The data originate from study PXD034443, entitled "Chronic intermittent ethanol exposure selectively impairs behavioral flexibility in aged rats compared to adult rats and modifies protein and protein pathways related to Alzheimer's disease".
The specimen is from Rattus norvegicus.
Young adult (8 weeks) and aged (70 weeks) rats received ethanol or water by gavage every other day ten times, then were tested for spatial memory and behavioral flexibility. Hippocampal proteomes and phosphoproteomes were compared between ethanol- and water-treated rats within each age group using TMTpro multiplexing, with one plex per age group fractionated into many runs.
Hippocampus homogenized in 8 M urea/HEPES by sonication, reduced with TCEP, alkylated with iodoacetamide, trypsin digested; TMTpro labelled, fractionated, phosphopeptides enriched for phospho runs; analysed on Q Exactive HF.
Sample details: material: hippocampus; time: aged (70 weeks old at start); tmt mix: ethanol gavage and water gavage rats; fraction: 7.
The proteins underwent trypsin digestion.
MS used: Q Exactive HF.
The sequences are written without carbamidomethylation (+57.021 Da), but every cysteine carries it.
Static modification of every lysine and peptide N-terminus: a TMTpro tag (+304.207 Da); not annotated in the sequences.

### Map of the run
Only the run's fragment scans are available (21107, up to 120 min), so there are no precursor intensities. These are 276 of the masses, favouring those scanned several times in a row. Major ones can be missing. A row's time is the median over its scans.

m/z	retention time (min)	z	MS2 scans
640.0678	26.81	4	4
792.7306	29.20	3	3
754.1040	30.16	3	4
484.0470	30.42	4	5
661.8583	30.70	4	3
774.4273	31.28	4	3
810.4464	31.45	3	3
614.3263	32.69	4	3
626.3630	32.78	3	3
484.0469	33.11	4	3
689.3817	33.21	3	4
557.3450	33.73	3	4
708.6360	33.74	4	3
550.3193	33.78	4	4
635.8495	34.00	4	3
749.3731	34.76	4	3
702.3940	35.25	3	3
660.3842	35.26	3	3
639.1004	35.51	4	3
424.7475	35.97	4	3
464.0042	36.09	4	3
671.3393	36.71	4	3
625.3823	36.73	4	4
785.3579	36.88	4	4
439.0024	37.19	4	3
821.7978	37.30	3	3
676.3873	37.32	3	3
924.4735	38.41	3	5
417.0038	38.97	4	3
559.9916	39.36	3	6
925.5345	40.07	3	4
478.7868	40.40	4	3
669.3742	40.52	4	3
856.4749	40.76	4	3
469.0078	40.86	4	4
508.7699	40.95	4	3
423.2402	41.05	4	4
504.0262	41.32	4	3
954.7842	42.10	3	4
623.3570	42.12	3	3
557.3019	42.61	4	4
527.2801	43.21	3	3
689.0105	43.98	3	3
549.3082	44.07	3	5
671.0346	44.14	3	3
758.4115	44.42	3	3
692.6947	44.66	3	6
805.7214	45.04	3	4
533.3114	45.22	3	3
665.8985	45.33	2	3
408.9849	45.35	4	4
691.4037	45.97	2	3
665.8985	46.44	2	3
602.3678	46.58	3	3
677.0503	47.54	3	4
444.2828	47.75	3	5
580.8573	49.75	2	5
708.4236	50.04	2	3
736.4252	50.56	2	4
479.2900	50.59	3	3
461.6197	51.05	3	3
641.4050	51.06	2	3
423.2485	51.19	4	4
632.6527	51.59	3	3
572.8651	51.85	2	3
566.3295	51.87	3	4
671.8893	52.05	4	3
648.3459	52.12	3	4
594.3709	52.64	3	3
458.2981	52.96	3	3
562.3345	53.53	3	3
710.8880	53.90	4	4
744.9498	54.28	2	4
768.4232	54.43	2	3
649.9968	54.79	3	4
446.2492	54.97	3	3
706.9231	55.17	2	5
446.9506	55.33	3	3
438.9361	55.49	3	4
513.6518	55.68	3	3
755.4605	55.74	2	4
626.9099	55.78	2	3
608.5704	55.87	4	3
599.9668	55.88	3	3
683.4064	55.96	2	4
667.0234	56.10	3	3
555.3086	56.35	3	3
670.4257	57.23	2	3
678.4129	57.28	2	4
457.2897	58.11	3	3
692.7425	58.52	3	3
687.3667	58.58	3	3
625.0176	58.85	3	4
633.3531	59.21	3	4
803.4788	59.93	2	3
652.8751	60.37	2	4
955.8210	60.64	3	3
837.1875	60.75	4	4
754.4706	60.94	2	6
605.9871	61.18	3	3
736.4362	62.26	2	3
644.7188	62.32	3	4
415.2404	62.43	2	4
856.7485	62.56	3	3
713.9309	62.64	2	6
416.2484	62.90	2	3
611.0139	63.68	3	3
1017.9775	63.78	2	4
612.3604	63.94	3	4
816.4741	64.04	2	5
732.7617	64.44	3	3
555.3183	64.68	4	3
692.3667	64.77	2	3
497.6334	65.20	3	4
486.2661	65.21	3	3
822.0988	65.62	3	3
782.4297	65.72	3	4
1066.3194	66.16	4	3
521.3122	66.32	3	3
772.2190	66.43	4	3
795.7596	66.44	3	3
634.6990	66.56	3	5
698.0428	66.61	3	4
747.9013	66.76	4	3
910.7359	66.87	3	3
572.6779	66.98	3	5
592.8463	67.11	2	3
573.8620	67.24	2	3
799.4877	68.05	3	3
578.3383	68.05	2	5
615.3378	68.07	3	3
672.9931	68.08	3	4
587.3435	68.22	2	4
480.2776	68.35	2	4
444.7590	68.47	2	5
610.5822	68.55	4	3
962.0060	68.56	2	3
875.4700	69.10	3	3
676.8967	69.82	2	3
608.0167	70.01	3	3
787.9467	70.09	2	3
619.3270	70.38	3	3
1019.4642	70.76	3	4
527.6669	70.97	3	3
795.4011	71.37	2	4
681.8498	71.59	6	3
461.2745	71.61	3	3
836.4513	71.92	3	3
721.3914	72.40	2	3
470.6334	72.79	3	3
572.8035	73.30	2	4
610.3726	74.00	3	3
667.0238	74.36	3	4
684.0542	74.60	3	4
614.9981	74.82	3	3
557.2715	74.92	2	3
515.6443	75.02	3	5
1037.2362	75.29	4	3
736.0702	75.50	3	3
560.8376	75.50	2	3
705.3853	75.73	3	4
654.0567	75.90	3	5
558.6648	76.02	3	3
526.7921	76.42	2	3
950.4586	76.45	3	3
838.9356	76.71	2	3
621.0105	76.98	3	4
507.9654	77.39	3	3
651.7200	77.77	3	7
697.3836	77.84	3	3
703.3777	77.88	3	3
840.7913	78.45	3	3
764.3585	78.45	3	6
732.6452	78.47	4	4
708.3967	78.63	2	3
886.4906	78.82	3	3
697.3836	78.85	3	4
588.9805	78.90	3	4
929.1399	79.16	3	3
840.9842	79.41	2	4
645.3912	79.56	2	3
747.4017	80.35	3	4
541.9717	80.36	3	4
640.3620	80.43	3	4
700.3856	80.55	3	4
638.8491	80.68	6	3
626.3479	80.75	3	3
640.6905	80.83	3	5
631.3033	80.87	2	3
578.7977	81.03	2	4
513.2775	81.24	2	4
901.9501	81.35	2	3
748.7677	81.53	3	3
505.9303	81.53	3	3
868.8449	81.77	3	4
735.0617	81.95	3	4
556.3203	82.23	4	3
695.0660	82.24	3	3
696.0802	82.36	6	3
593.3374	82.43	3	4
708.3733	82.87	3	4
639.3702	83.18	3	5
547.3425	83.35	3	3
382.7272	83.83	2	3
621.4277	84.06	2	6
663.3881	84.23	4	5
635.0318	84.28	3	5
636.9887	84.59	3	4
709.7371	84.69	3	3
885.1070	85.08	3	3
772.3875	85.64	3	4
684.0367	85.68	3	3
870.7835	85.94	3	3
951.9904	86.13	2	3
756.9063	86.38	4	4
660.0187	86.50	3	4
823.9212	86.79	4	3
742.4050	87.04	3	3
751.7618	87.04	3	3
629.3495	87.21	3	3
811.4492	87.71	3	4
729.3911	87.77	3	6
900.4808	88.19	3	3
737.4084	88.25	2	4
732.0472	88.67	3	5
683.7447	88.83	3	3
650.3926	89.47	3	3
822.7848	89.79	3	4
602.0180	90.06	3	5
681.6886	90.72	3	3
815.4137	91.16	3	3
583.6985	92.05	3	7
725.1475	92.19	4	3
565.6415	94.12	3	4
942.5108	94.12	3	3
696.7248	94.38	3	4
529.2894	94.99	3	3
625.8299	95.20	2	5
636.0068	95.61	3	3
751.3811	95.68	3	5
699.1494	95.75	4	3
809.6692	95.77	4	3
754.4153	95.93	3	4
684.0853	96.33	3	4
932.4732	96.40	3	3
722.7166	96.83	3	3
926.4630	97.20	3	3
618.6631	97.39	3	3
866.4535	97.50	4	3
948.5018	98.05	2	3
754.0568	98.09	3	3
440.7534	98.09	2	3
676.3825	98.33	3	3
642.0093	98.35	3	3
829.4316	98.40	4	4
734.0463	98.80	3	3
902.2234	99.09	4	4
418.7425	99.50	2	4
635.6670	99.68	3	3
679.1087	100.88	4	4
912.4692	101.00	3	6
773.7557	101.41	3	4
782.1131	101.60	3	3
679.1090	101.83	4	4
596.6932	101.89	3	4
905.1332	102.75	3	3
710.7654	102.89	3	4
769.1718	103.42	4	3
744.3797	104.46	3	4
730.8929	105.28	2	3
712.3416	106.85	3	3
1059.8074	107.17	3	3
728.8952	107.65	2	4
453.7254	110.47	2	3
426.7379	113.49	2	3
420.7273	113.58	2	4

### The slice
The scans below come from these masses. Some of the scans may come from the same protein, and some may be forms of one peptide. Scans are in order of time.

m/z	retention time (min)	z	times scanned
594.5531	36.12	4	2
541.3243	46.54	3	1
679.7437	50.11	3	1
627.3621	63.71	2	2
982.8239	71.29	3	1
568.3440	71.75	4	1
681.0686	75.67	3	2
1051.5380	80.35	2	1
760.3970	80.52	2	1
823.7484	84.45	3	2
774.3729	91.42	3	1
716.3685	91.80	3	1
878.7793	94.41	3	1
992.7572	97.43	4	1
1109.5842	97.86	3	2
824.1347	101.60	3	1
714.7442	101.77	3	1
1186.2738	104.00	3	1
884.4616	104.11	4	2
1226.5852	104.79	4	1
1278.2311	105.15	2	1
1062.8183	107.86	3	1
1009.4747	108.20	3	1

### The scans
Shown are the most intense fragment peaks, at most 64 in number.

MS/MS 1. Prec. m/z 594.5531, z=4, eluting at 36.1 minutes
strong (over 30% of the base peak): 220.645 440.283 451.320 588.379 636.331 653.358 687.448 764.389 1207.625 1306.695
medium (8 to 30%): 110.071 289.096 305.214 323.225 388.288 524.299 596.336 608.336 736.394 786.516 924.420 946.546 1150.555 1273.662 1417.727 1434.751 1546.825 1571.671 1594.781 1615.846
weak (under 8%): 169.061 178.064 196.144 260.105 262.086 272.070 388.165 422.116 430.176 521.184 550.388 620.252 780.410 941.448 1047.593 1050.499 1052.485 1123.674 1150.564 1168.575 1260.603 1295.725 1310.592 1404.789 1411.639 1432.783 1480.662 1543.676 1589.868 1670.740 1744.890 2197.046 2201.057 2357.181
Peak assignments: 451.320 is y1; 588.379 is y2; 687.448 is y3; 786.516 is y4; 946.546 is y5; 1047.593 is y6; 524.299 is y6^2; 1207.625 is y7; 1306.695 is y8; 1434.751 is y9; 1594.781 is y10; 653.358 is b3; 941.448 is b5; 1168.575 is b7; 1417.727 is y9-NH3; 636.331 is b3-NH3; 764.389 is b4-NH3; 924.420 is b5-NH3; 1052.485 is b6-NH3; 1150.564 is b7-H2O; 1310.592 is b8-H2O; 1411.639 is b9-H2O; 1571.671 is b10-H2O; 1670.740 is b11-H2O; 260.105 is VC internal; 262.086 is CT internal; 289.096 is QC internal; 388.165 is CQV internal; 422.116 is CTC internal; 521.184 is VCTC internal; 110.071 is imm H; 305.214 is cleaved tag
Best hit: QGYQCQVCTCVVHK
P(correct): 0.98

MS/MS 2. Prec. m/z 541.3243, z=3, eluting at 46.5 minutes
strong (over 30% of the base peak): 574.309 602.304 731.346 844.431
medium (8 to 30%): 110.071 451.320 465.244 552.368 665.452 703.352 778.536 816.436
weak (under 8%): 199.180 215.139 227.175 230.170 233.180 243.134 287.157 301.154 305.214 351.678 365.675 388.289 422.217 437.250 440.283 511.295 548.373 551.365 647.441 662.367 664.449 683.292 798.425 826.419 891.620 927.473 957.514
Peak assignments: 451.320 is y1; 552.368 is y2; 665.452 is y3; 778.536 is y4; 891.620 is y5; 465.244 is b1; 602.304 is b2; 731.346 is b3; 844.431 is b4; 957.514 is b5; 647.441 is y3-H2O; 826.419 is b4-H2O; 437.250 is a1; 574.309 is a2; 703.352 is a3; 816.436 is a4; 199.180 is LI-CO internal; 215.139 is IT internal; 227.175 is LI internal; 243.134 is EL internal; 110.071 is imm H; 305.214 is cleaved tag
Best hit: CHELIITK
P(correct): 0.99

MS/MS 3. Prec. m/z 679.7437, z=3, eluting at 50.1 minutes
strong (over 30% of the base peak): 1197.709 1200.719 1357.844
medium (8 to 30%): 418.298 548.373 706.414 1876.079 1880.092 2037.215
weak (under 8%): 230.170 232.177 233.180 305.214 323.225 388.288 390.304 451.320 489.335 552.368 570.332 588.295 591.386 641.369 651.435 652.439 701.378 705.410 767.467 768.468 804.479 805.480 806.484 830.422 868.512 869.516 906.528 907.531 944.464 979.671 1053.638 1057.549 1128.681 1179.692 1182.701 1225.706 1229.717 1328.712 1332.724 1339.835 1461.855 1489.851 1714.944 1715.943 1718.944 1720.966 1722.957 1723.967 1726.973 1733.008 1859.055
Peak assignments: 451.320 is y1; 548.373 is y2; 588.295 is b3; 701.378 is b4; 830.422 is b5; 944.464 is b6; 1057.549 is b7; 1489.851 is b8; 1461.855 is a8; 2037.215 is precursor; 305.214 is cleaved tag
Best hit: N[Ammonia-loss]GELENIKPK
P(correct): 0.35

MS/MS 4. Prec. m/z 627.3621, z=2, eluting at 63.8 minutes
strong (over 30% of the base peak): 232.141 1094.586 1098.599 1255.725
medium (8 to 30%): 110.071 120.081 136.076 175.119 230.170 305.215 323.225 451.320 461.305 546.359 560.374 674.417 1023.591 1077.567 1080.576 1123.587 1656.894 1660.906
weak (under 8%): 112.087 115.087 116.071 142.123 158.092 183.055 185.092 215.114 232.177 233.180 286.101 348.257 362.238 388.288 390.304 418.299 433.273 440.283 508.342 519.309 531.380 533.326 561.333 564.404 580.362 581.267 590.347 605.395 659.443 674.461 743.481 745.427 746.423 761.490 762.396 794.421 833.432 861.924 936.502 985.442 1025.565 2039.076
Peak assignments: 175.119 is y1; 232.141 is y2; 581.267 is y5; 362.238 is b1; 461.305 is b2; 560.374 is b3; 158.092 is y1-NH3; 215.114 is y2-NH3; 112.087 is imm R-NH3; 120.081 is imm F; 305.215 is cleaved tag
Best hit: GVVISFDGR
P(correct): 0.98

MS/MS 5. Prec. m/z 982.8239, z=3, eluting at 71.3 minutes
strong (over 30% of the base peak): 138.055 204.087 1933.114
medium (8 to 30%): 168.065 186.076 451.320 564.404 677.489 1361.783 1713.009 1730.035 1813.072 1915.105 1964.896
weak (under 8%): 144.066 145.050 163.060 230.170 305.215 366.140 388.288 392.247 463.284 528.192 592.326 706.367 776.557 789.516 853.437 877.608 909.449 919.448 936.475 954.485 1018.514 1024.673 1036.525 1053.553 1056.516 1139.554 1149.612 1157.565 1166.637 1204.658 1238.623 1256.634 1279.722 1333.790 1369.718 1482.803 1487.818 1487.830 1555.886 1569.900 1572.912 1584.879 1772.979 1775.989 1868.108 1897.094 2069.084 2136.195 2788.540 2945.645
Peak assignments: 451.320 is y1; 564.404 is y2; 677.489 is y3; 776.557 is y4; 877.608 is y5; 1024.673 is y6; 392.247 is b1; 463.284 is b2; 592.326 is b3; 706.367 is b4; 853.437 is b5; 954.485 is b6; 1053.553 is b7; 1166.637 is b8; 1279.722 is b9; 936.475 is b6-H2O; 1036.525 is b7-NH3; 1149.612 is b8-NH3; 138.055 is ox HexNAc fragment; 144.066 is ox HexNAc fragment; 168.065 is ox HexNAc-2H2O; 186.076 is ox HexNAc-H2O; 204.087 is ox HexNAc; 366.140 is ox HexHexNAc; 528.192 is ox Hex2HexNAc; 1730.035 is Y0; 1933.114 is Y1; 2136.195 is Y2; 305.215 is cleaved tag
Best hit: SAEN[Glycan:HexNAc2Hex5]FTVLIK
P(correct): 0.90

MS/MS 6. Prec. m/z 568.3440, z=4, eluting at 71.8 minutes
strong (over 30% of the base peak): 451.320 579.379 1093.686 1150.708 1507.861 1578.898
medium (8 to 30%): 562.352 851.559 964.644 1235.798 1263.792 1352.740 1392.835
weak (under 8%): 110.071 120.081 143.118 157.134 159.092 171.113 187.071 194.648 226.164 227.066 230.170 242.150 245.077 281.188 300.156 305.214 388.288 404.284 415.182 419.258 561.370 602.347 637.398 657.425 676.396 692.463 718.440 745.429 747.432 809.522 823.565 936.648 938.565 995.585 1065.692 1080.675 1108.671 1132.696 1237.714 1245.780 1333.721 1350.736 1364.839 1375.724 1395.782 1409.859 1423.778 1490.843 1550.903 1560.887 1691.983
Peak assignments: 451.320 is y1; 226.164 is y1^2; 579.379 is y2; 692.463 is y3; 419.258 is b1; 851.559 is b2; 964.644 is b3; 1093.686 is b4; 1150.708 is b5; 1263.792 is b6; 1392.835 is b7; 1507.861 is b8; 1578.898 is b9; 1691.983 is b10; 561.370 is y2-H2O; 562.352 is y2-NH3; 1132.696 is b5-H2O; 1245.780 is b6-H2O; 1490.843 is b8-NH3; 745.429 is b8-H2O^2; 1560.887 is b9-H2O; 823.565 is a2; 936.648 is a3; 1065.692 is a4; 1235.798 is a6; 1364.839 is a7; 1550.903 is a9; 143.118 is GL-CO internal; 171.113 is GL internal; 187.071 is EG internal; 227.066 is ED-H2O internal; 242.150 is LQ internal; 245.077 is ED internal; 300.156 is LEG internal; 415.182 is GLED internal; 305.214 is cleaved tag
Best hit: NKLEGLEDALQK
P(correct): 0.99

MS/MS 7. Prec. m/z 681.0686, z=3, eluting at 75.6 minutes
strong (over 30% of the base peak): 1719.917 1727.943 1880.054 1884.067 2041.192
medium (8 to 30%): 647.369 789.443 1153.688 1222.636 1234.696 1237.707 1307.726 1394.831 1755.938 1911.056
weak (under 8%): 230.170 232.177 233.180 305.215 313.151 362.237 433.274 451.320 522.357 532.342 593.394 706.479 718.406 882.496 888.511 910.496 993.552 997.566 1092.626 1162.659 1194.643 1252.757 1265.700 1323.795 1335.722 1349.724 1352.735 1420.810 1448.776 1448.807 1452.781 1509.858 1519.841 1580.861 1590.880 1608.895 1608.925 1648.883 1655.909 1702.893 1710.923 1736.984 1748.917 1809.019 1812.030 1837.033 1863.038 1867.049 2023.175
Peak assignments: no ion series assigned
Best hit: unknown

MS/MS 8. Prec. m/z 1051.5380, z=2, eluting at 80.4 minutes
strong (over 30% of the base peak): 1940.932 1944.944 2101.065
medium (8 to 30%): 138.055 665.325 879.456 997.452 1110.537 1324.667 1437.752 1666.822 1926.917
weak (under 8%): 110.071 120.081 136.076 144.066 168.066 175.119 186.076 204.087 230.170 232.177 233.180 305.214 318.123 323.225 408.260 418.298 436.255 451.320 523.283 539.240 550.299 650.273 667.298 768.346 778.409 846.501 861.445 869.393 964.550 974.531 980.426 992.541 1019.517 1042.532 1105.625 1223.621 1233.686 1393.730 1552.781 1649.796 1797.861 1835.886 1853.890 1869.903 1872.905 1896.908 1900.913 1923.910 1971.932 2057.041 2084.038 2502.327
Peak assignments: 175.119 is y1; 539.240 is y4; 667.298 is y5; 768.346 is y6; 869.393 is y7; 997.452 is y8; 1110.537 is y9; 1223.621 is y10; 1324.667 is y11; 1437.752 is y12; 1552.781 is y13; 1666.822 is y14; 436.255 is b1; 550.299 is b2; 665.325 is b3; 778.409 is b4; 879.456 is b5; 992.541 is b6; 1105.625 is b7; 1233.686 is b8; 318.123 is y2-NH3; 650.273 is y5-NH3; 980.426 is y8-NH3; 1649.796 is y14-NH3; 861.445 is b5-H2O; 974.531 is b6-H2O; 408.260 is a1; 964.550 is a6; 1042.532 is precursor-H2O^2; 120.081 is imm F; 305.214 is cleaved tag
Best hit: MNDLTIIQTTQGFCR
P(correct): 0.99

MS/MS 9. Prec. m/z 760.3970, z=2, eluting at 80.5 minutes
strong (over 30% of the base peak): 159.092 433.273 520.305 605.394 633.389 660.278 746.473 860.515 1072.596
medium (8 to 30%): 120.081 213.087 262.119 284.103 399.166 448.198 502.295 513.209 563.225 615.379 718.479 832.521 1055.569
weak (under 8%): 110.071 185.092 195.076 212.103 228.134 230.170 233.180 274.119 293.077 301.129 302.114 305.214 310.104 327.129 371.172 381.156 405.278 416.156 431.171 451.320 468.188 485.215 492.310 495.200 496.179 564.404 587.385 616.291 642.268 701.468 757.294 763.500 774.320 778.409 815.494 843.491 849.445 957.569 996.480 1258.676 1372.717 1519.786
Peak assignments: no ion series assigned
Best hit: not identified

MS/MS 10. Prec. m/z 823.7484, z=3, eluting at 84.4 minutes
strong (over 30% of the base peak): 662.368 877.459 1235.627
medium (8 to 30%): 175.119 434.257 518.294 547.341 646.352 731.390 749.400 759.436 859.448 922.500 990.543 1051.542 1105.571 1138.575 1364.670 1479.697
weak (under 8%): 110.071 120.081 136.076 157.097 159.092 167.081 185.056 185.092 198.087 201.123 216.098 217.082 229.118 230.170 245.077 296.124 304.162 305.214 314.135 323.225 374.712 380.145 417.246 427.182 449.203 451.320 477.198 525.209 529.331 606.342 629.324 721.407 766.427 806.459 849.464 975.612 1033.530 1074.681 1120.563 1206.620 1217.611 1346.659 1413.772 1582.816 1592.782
Peak assignments: 175.119 is y1; 304.162 is y2; 417.246 is y3; 518.294 is y4; 646.352 is y5; 759.436 is y6; 922.500 is y7; 1051.542 is y8; 1138.575 is y9; 1235.627 is y10; 1364.670 is y11; 1479.697 is y12; 1592.782 is y13; 434.257 is b1; 547.341 is b2; 662.368 is b3; 749.400 is b4; 877.459 is b5; 990.543 is b6; 1105.571 is b7; 629.324 is y5-NH3; 1033.530 is y8-H2O; 1120.563 is y9-H2O; 1217.611 is y10-H2O; 1346.659 is y11-H2O; 529.331 is b2-H2O; 731.390 is b4-H2O; 859.448 is b5-H2O; 721.407 is a4; 849.464 is a5; 157.097 is PS-CO internal; 167.081 is PS-H2O internal; 185.092 is PS internal; 198.087 is SQ-H2O internal; 201.123 is LD-CO internal; 216.098 is SQ internal; 217.082 is SE internal; 229.118 is LD internal; 245.077 is DE internal; 296.124 is EPS-H2O internal; 314.135 is EPS internal; 380.145 is SEY internal; 477.198 is PSEY internal; 136.076 is imm Y; 305.214 is cleaved tag
Best hit: ELDSQLDEPSEYIQTLER
P(correct): 0.99

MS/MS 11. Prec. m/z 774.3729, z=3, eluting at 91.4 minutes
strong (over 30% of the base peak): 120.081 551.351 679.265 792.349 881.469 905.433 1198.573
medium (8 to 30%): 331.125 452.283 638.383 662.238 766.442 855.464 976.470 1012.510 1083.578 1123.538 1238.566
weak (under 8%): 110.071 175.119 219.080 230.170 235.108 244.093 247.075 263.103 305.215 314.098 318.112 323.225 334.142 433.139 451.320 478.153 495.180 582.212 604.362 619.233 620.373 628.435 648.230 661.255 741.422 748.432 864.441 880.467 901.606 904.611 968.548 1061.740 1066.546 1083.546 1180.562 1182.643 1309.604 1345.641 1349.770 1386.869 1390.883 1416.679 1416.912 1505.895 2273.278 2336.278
Peak assignments: 175.119 is y1; 495.180 is y3; 582.212 is y4; 679.265 is y5; 792.349 is y6; 905.433 is y7; 976.470 is y8; 1123.538 is y9; 1238.566 is y10; 1309.604 is y11; 452.283 is b1; 551.351 is b2; 638.383 is b3; 766.442 is b4; 881.469 is b5; 1012.510 is b6; 1083.546 is b7; 1198.573 is b8; 1345.641 is b9; 1416.679 is b10; 478.153 is y3-NH3; 661.255 is y5-H2O; 662.238 is y5-NH3; 620.373 is b3-H2O; 748.432 is b4-H2O; 864.441 is b5-NH3; 1180.562 is b8-H2O; 219.080 is DM-CO internal; 235.108 is DF-CO internal; 244.093 is QD internal; 247.075 is DM internal; 263.103 is DF internal; 318.112 is DMA internal; 331.125 is SQD internal; 334.142 is ADF internal; 433.139 is DMAD internal; 120.081 is imm F; 305.215 is cleaved tag
Best hit: FVSQDMADFAILPSCCR
P(correct): 0.99

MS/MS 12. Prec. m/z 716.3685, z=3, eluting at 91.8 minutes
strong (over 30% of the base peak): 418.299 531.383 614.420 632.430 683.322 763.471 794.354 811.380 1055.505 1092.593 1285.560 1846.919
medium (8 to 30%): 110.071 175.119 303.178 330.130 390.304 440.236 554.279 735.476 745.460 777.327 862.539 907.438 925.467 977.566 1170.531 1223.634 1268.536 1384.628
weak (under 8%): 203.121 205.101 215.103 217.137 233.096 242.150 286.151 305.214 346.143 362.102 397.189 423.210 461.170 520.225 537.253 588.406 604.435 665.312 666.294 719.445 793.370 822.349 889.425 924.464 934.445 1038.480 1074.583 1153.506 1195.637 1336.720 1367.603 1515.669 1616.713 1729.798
Peak assignments: 175.119 is y1; 303.178 is y2; 440.236 is y3; 554.279 is y4; 683.322 is y5; 811.380 is y6; 924.464 is y7; 1055.505 is y8; 1170.531 is y9; 1285.560 is y10; 1384.628 is y11; 1515.669 is y12; 1616.713 is y13; 1729.798 is y14; 418.299 is b1; 531.383 is b2; 632.430 is b3; 763.471 is b4; 862.539 is b5; 977.566 is b6; 1092.593 is b7; 1223.634 is b8; 1336.720 is b9; 286.151 is y2-NH3; 423.210 is y3-NH3; 537.253 is y4-NH3; 665.312 is y5-H2O; 666.294 is y5-NH3; 793.370 is y6-H2O; 794.354 is y6-NH3; 397.189 is y6-H2O^2; 907.438 is y7-NH3; 1038.480 is y8-NH3; 1153.506 is y9-NH3; 1268.536 is y10-NH3; 1367.603 is y11-NH3; 614.420 is b3-H2O; 745.460 is b4-H2O; 1074.583 is b7-H2O; 390.304 is a1; 604.435 is a3; 735.476 is a4; 1195.637 is a8; 205.101 is TM-CO internal; 215.103 is VD internal; 233.096 is TM internal; 242.150 is LQ internal; 330.130 is VDD internal; 346.143 is MVD internal; 362.102 is DDM internal; 461.170 is MVDD internal; 110.071 is imm H; 305.214 is cleaved tag
Best hit: ILTMVDDMLQENHQR
P(correct): 0.99

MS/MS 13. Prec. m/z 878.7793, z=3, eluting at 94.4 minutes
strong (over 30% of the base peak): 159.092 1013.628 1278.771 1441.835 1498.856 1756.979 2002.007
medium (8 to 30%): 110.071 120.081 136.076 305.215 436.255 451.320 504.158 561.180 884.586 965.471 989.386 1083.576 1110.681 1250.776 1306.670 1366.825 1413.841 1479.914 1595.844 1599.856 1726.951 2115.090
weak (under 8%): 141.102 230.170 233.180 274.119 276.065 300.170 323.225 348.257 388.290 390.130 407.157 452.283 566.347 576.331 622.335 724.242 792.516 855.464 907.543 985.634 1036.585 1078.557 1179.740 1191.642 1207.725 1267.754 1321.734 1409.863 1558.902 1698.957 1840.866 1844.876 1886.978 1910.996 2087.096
Peak assignments: 407.157 is y3; 452.283 is b1; 884.586 is b2; 1013.628 is b3; 1110.681 is b4; 1207.725 is b5; 1278.771 is b6; 1441.835 is b7; 1498.856 is b8; 1726.951 is b10; 1886.978 is b11; 2002.007 is b12; 2115.090 is b13; 855.464 is b10-NH3^2; 985.634 is a3; 1179.740 is a5; 1250.776 is a6; 1413.841 is a7; 1698.957 is a10; 2087.096 is a13; 274.119 is WS internal; 276.065 is CD internal; 300.170 is LW internal; 504.158 is PMCD internal; 120.081 is imm F; 136.076 is imm Y; 159.092 is imm W; 305.215 is cleaved tag
Best hit: FKEPPAYGPMCDILWSD
P(correct): 0.99

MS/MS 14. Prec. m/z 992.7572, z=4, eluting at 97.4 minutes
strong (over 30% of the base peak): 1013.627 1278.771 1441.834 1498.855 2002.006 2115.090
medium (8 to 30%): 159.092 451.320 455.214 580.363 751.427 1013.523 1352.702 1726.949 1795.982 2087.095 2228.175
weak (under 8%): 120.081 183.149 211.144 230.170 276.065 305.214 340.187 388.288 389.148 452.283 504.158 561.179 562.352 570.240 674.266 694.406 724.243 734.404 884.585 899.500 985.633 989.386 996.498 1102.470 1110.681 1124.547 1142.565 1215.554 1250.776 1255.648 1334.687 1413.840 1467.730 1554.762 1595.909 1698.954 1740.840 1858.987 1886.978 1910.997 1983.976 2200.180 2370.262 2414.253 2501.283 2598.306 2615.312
Relative to scan 13, the neutral mass is about 1333.68 Da heavier. The peaks in common include scan 13's b4, b6, b7, b8, b10, b11, b12 and b13. Shifted by that mass: scan 13's y3 to 1740.840 (y12 here).
Peak assignments: 451.320 is y1; 580.363 is y2; 694.406 is y3; 751.427 is y4; 1013.523 is y6; 1142.565 is y7; 1255.648 is y8; 1352.702 is y9; 1467.730 is y10; 1554.762 is y11; 1740.840 is y12; 452.283 is b1; 884.585 is b2; 1013.627 is b3; 1110.681 is b4; 1278.771 is b6; 1441.834 is b7; 1498.855 is b8; 1595.909 is b9; 1726.949 is b10; 1886.978 is b11; 2002.006 is b12; 2115.090 is b13; 2228.175 is b14; 2414.253 is b15; 2501.283 is b16; 562.352 is y2-H2O; 734.404 is y4-NH3; 996.498 is y6-NH3; 1124.547 is y7-H2O; 1334.687 is y9-H2O; 2598.306 is b17-H2O; 985.633 is a3; 1250.776 is a6; 1413.840 is a7; 1698.954 is a10; 1858.987 is a11; 2087.095 is a13; 2200.180 is a14; 183.149 is PL-CO internal; 211.144 is PL internal; 276.065 is CD internal; 340.187 is PLE internal; 389.148 is CDI internal; 455.214 is DPLE internal; 504.158 is PMCD internal; 120.081 is imm F; 159.092 is imm W; 305.214 is cleaved tag
Best hit: FKEPPAYGPMCDILWSDPLEDFGNEK
P(correct): 0.99

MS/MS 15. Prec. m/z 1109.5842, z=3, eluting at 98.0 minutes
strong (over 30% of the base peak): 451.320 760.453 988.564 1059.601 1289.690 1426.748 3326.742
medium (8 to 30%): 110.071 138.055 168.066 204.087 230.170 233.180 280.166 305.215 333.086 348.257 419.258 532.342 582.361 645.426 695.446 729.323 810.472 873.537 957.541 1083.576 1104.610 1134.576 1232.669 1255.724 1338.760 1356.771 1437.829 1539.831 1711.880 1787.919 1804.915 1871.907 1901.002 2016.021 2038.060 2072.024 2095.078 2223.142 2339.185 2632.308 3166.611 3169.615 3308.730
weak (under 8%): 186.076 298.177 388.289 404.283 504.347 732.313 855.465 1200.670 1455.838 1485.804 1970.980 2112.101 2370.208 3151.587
Peak assignments: 451.320 is y1; 582.361 is y2; 695.446 is y3; 810.472 is y4; 957.541 is y5; 1104.610 is y6; 1232.669 is y7; 1289.690 is y8; 1426.748 is y9; 1539.831 is y10; 1711.880 is y12; 1871.907 is y13; 1970.980 is y14; 2072.024 is y15; 1134.576 is y17^2; 2339.185 is y18; 419.258 is b1; 532.342 is b2; 645.426 is b3; 760.453 is b4; 873.537 is b5; 988.564 is b6; 1059.601 is b7; 1255.724 is b9; 1356.771 is b10; 1455.838 is b11; 1787.919 is b14; 1901.002 is b15; 2038.060 is b16; 2095.078 is b17; 2223.142 is b18; 2370.208 is b19; 2632.308 is b21; 1338.760 is b10-H2O; 1437.829 is b11-H2O; 504.347 is a2; 3326.742 is precursor; 280.166 is PVT-H2O internal; 298.177 is PVT internal; 333.086 is CGD internal; 110.071 is imm H; 305.215 is cleaved tag
Best hit: NLLDIDAPVTVCGDIHGQFFDLMK
P(correct): 0.99

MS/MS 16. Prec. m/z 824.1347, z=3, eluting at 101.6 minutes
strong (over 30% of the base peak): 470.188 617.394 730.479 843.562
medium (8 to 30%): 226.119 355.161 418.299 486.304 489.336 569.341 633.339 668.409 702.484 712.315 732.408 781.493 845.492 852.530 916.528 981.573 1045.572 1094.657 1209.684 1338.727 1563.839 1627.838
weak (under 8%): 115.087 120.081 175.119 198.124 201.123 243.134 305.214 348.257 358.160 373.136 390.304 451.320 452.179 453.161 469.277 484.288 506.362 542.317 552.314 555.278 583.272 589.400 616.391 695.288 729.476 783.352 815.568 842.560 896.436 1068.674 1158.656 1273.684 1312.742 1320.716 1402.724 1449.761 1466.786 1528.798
Peak assignments: 175.119 is y1; 486.304 is y4; 633.339 is y5; 732.408 is y6; 845.492 is y7; 916.528 is y8; 1045.572 is y9; 1158.656 is y10; 1273.684 is y11; 1402.724 is y12; 1627.838 is y14; 418.299 is b1; 489.336 is b2; 617.394 is b3; 730.479 is b4; 843.562 is b5; 1068.674 is b7; 1312.742 is b9; 469.277 is y4-NH3; 569.341 is y5-CH4SO; 668.409 is y6-CH4SO; 781.493 is y7-CH4SO; 852.530 is y8-CH4SO; 981.573 is y9-CH4SO; 1094.657 is y10-CH4SO; 1209.684 is y11-CH4SO; 1338.727 is y12-CH4SO; 1466.786 is y13-CH4SO; 1563.839 is y14-CH4SO; 390.304 is a1; 589.400 is a3; 702.484 is a4; 815.568 is a5; 198.124 is PQ-CO internal; 226.119 is PQ internal; 243.134 is LE internal; 355.161 is PQE internal; 358.160 is EDL internal; 373.136 is QED internal; 470.188 is PQED internal; 583.272 is PQEDL internal; 712.315 is PQEDLE internal; 305.214 is cleaved tag
Best hit: IAQLLPQEDLEALVM[Oxidation]PTLR
P(correct): 0.99

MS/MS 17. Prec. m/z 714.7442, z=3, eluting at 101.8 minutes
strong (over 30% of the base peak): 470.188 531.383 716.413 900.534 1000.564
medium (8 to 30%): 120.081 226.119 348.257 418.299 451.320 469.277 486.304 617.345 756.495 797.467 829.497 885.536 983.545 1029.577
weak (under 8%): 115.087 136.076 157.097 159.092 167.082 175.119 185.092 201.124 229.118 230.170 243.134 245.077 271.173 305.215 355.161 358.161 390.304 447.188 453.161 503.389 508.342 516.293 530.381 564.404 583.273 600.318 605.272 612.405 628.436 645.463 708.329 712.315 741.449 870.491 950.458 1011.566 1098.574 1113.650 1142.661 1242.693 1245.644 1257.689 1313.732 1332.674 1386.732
Compared with scan 16, the neutral mass is about 328.17 Da lighter. Shared peaks include that scan's b1, y1 and y4.
Peak assignments: 175.119 is y1; 486.304 is y4; 617.345 is y5; 716.413 is y6; 829.497 is y7; 900.534 is y8; 1029.577 is y9; 1142.661 is y10; 1257.689 is y11; 1386.732 is y12; 418.299 is b1; 531.383 is b2; 628.436 is b3; 756.495 is b4; 885.536 is b5; 1000.564 is b6; 1113.650 is b7; 1242.693 is b8; 1313.732 is b9; 271.173 is y2-NH3; 469.277 is y4-NH3; 600.318 is y5-NH3; 1011.566 is y9-H2O; 983.545 is b6-NH3; 390.304 is a1; 503.389 is a2; 201.124 is DL-CO internal; 226.119 is PQ internal; 229.118 is DL internal; 243.134 is LE internal; 245.077 is ED internal; 355.161 is PQE internal; 358.161 is EDL internal; 470.188 is PQED internal; 583.273 is PQEDL internal; 712.315 is PQEDLE internal; 305.215 is cleaved tag
Best hit: LLPQEDLEALVMPTLR
P(correct): 0.99

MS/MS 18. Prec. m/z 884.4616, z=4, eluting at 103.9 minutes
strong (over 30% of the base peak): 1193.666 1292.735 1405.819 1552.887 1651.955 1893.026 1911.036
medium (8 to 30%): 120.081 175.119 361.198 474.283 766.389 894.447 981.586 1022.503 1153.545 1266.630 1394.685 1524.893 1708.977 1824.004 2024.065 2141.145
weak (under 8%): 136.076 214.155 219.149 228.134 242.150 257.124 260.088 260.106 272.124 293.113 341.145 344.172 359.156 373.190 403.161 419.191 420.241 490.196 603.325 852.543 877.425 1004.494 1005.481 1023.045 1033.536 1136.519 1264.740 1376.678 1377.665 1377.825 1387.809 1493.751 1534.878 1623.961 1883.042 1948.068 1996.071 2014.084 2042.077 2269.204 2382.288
Peak assignments: 175.119 is y1; 361.198 is y2; 474.283 is y3; 603.325 is y4; 766.389 is y5; 894.447 is y6; 1022.503 is y7; 1153.545 is y8; 1266.630 is y9; 1394.685 is y10; 1493.751 is y11; 420.241 is b1; 852.543 is b2; 981.586 is b3; 1193.666 is b5; 1292.735 is b6; 1405.819 is b7; 1552.887 is b8; 1651.955 is b9; 1708.977 is b10; 1824.004 is b11; 1911.036 is b12; 2042.077 is b13; 2141.145 is b14; 2269.204 is b15; 2382.288 is b16; 344.172 is y2-NH3; 877.425 is y6-NH3; 1004.494 is y7-H2O; 1005.481 is y7-NH3; 1136.519 is y8-NH3; 1376.678 is y10-H2O; 1377.665 is y10-NH3; 1387.809 is b7-H2O; 1534.878 is b8-H2O; 1893.026 is b12-H2O; 2024.065 is b13-H2O; 1264.740 is a6; 1377.825 is a7; 1524.893 is a8; 1623.961 is a9; 1883.042 is a12; 2014.084 is a13; 214.155 is QL-CO internal; 228.134 is VQ internal; 242.150 is QL internal; 257.124 is QQ internal; 260.088 is GDS internal; 260.106 is MQ internal; 272.124 is VGD internal; 293.113 is YE internal; 359.156 is VGDS internal; 373.190 is QLM internal; 419.191 is FVGD internal; 120.081 is imm F; 136.076 is imm Y
Best hit: DKEPDVLFVGDSMVQLMQQYEIWR
P(correct): 0.99

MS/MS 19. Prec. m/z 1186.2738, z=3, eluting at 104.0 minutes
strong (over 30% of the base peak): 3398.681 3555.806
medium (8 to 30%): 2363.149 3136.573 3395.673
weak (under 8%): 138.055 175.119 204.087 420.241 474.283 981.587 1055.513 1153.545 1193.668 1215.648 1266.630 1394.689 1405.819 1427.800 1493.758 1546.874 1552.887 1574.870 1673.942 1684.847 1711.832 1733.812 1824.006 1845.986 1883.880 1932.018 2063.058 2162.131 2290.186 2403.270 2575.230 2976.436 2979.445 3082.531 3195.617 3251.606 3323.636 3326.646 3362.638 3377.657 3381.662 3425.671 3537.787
Peak assignments: 175.119 is y1; 474.283 is y3; 1153.545 is y8; 1266.630 is y9; 1394.689 is y10; 1493.758 is y11; 1711.832 is y13; 1883.880 is y15; 420.241 is b1; 981.587 is b3; 1215.648 is b5; 1427.800 is b7; 1574.870 is b8; 1673.942 is b9; 1845.986 is b11; 1546.874 is a8
Best hit: DKEPDVLFVGDSMVQLMQQYEIWR + a sodium ion in place of a proton (+21.982 Da) (site open)
P(correct): 0.40

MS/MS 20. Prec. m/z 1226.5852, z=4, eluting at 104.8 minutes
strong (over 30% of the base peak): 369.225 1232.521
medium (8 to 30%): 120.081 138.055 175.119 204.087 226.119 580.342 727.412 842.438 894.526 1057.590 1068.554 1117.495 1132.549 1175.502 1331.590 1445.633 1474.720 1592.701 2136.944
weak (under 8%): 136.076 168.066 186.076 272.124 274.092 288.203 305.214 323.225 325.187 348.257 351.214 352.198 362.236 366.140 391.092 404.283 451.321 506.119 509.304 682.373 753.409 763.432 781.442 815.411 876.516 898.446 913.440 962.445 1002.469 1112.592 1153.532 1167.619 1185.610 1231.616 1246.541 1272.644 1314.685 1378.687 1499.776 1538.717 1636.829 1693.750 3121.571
Peak assignments: 175.119 is y1; 288.203 is y2; 1185.610 is y10; 1272.644 is y11; 1499.776 is y14; 1636.829 is y15; 404.283 is b1; 682.373 is b3; 753.409 is b4; 913.440 is b5; 1175.502 is b7; 1246.541 is b8; 120.081 is imm F; 136.076 is imm Y; 305.214 is cleaved tag
Best hit: VYDACM[Oxidation]DAFDCLPLAALMNQQFLCVHGGLSPEINTLDDIR
P(correct): 0.90

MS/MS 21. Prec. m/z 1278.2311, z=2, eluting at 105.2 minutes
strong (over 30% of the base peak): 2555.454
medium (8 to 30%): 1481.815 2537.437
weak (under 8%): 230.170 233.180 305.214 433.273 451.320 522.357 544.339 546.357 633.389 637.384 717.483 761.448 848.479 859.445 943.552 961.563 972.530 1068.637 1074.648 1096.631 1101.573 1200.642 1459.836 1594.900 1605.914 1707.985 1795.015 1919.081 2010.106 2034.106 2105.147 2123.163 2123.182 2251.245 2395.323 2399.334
Peak assignments: 451.320 is y1; 522.357 is y2; 637.384 is y3; 1101.573 is y7; 1200.642 is y8; 1481.815 is y11; 1594.900 is y12; 1707.985 is y13; 1795.015 is y14; 2010.106 is y16; 2123.182 is y17; 433.273 is b1; 546.357 is b2; 633.389 is b3; 761.448 is b4; 848.479 is b5; 961.563 is b6; 1074.648 is b7; 1605.914 is b12; 1919.081 is b15; 2034.106 is b16; 2105.147 is b17; 943.552 is b6-H2O; 2555.454 is precursor; 305.214 is cleaved tag
Best hit: QLSQSLLPAIVELAEDAK and a sodium ion in place of a proton (+21.982 Da), position not fixed by the fragments
P(correct): 0.90

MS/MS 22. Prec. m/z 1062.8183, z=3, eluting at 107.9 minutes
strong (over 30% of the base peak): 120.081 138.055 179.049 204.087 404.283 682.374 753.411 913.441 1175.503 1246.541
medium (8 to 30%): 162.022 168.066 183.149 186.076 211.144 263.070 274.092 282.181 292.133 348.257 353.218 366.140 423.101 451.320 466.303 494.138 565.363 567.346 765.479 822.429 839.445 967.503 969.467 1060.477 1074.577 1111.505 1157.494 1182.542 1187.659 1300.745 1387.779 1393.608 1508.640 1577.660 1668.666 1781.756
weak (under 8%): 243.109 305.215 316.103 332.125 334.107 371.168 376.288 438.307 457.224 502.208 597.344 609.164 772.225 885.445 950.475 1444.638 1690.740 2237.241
Compared with scan 20, the neutral mass is about 1716.88 Da lighter. Shared peaks include that scan's b1, b3, b4, b5, b7 and b8.
Peak assignments: 179.049 is y1; 292.133 is y2; 404.283 is b1; 567.346 is b2; 682.374 is b3; 753.411 is b4; 913.441 is b5; 1060.477 is b6; 1175.503 is b7; 1246.541 is b8; 1393.608 is b9; 1508.640 is b10; 1668.666 is b11; 1781.756 is b12; 1111.505 is b7-CH4SO; 1157.494 is b7-H2O; 1182.542 is b8-CH4SO; 1444.638 is b10-CH4SO; 376.288 is a1; 885.445 is a5; 183.149 is LP-CO internal; 211.144 is LP internal; 243.109 is NQ internal; 263.070 is M[Oxidation]D internal; 282.181 is PLA internal; 334.107 is M[Oxidation]DA internal; 353.218 is PLAA internal; 371.168 is NQQ internal; 423.101 is CM[Oxidation]D internal; 466.303 is PLAAL internal; 494.138 is DACM[Oxidation] internal; 502.208 is MNQQ internal; 597.344 is PLAALM internal; 120.081 is imm F; 305.215 is cleaved tag
Best hit: VYDACM[Oxidation]DAFDCLPLAALMNQQFLC
P(correct): 0.99

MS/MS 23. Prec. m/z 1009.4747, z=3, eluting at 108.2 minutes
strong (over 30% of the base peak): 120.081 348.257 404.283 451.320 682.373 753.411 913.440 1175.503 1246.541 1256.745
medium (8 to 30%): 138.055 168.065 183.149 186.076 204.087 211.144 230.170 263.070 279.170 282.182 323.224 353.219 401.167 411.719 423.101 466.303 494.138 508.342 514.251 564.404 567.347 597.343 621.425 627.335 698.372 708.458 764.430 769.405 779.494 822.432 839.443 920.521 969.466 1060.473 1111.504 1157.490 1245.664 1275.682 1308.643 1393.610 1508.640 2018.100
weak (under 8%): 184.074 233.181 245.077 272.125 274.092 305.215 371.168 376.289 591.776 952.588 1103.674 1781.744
Relative to scan 22, the neutral mass is about 160.03 Da lighter. Recurring here: that scan's b4, b5, b6, b7, b8, b9, b10 and b12.
Peak assignments: 279.170 is y2; 1245.664 is y11; 404.283 is b1; 567.347 is b2; 682.373 is b3; 753.411 is b4; 913.440 is b5; 1060.473 is b6; 1175.503 is b7; 1246.541 is b8; 1393.610 is b9; 1508.640 is b10; 1781.744 is b12; 1111.504 is b7-CH4SO; 1157.490 is b7-H2O; 376.289 is a1; 183.149 is LP-CO internal; 211.144 is LP internal; 263.070 is M[Oxidation]D internal; 282.182 is PLA internal; 353.219 is PLAA internal; 371.168 is NQQ internal; 423.101 is CM[Oxidation]D internal; 466.303 is PLAAL internal; 494.138 is DACM[Oxidation] internal; 597.343 is PLAALM internal; 120.081 is imm F; 305.215 is cleaved tag
Best hit: VYDACM[Oxidation]DAFDCLPLAALMNQQFL
P(correct): 0.99

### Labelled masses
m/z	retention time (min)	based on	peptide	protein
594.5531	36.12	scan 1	QGYQCQVCTCVVHK	Prkce (or a close relative)
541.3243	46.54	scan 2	CHELIITK	Prkce
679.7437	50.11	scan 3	N[Ammonia-loss]GELENIKPK (only a guess)	Pafah1b2, if the peptide is right
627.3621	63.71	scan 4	GVVISFDGR	Pgm2
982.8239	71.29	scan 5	SAEN[Glycan:HexNAc2Hex5]FTVLIK	P2rx7
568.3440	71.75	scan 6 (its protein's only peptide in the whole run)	NKLEGLEDALQK	KRT6B of Homo sapiens (or a close relative), a contaminant (rests on one peptide)
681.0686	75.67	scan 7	unknown	-
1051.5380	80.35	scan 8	MNDLTIIQTTQGFCR	Pgm2
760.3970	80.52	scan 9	unknown	-
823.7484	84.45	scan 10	ELDSQLDEPSEYIQTLER	Nup98
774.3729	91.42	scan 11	FVSQDMADFAILPSCCR	P2rx7
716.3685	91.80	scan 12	ILTMVDDMLQENHQR	Atp6v1h
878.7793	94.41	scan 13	FKEPPAYGPMCDILWSD	Ppp3ca
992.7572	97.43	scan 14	FKEPPAYGPMCDILWSDPLEDFGNEK	Ppp3ca
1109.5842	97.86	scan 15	NLLDIDAPVTVCGDIHGQFFDLMK	Ppp3ca
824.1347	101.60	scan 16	IAQLLPQEDLEALVM[Oxidation]PTLR	Ppp2r1a
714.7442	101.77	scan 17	LLPQEDLEALVMPTLR	Ppp2r1a
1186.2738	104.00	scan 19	DKEPDVLFVGDSMVQLMQQYEIWR with a sodium ion in place of a proton (+21.982 Da) (unlocalised) (only a guess)	Pafah1b2, if the peptide is right
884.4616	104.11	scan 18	DKEPDVLFVGDSMVQLMQQYEIWR	Pafah1b2
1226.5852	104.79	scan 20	VYDACM[Oxidation]DAFDCLPLAALMNQQFLCVHGGLSPEINTLDDIR	Ppp3ca
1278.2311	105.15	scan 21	QLSQSLLPAIVELAEDAK and a sodium ion in place of a proton (+21.982 Da), position not fixed by the fragments	Ppp2r1a
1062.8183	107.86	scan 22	VYDACM[Oxidation]DAFDCLPLAALMNQQFLC	Ppp3ca
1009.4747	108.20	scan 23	VYDACM[Oxidation]DAFDCLPLAALMNQQFL	Ppp3ca

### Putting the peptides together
- Scans 1 and 2: 2 peptides of Protein kinase C epsilon type (Prkce, P09216). These scans cover residues 197-210 and 212-219 of its 737 residues. 1 of the peptides could also come from a close relative.
- Scans 4 and 8: 2 peptides of Phosphoglucomutase 2 (Pgm2, F7FLB2). These scans cover residues 104-118 and 131-139 of its 643 residues.
- Scans 5 and 11: 2 peptides of P2X purinoceptor 7 (P2rx7, Q64663). These scans cover residues 184-193 and 558-574 of its 595 residues.
- Scans 13, 14, 15, 20, 22 and 23: 6 peptides of Protein phosphatase 3 catalytic subunit alpha (Ppp3ca, P63329). These scans cover residues 77-100, 174-213 and 218-243 of its 521 residues.
- Scans 16, 17 and 21: 3 peptides of Protein phosphatase 2 scaffold subunit A alpha (Ppp2r1a, A0ABK0M661). These scans cover residues 231-249 and 399-416 of its 593 residues.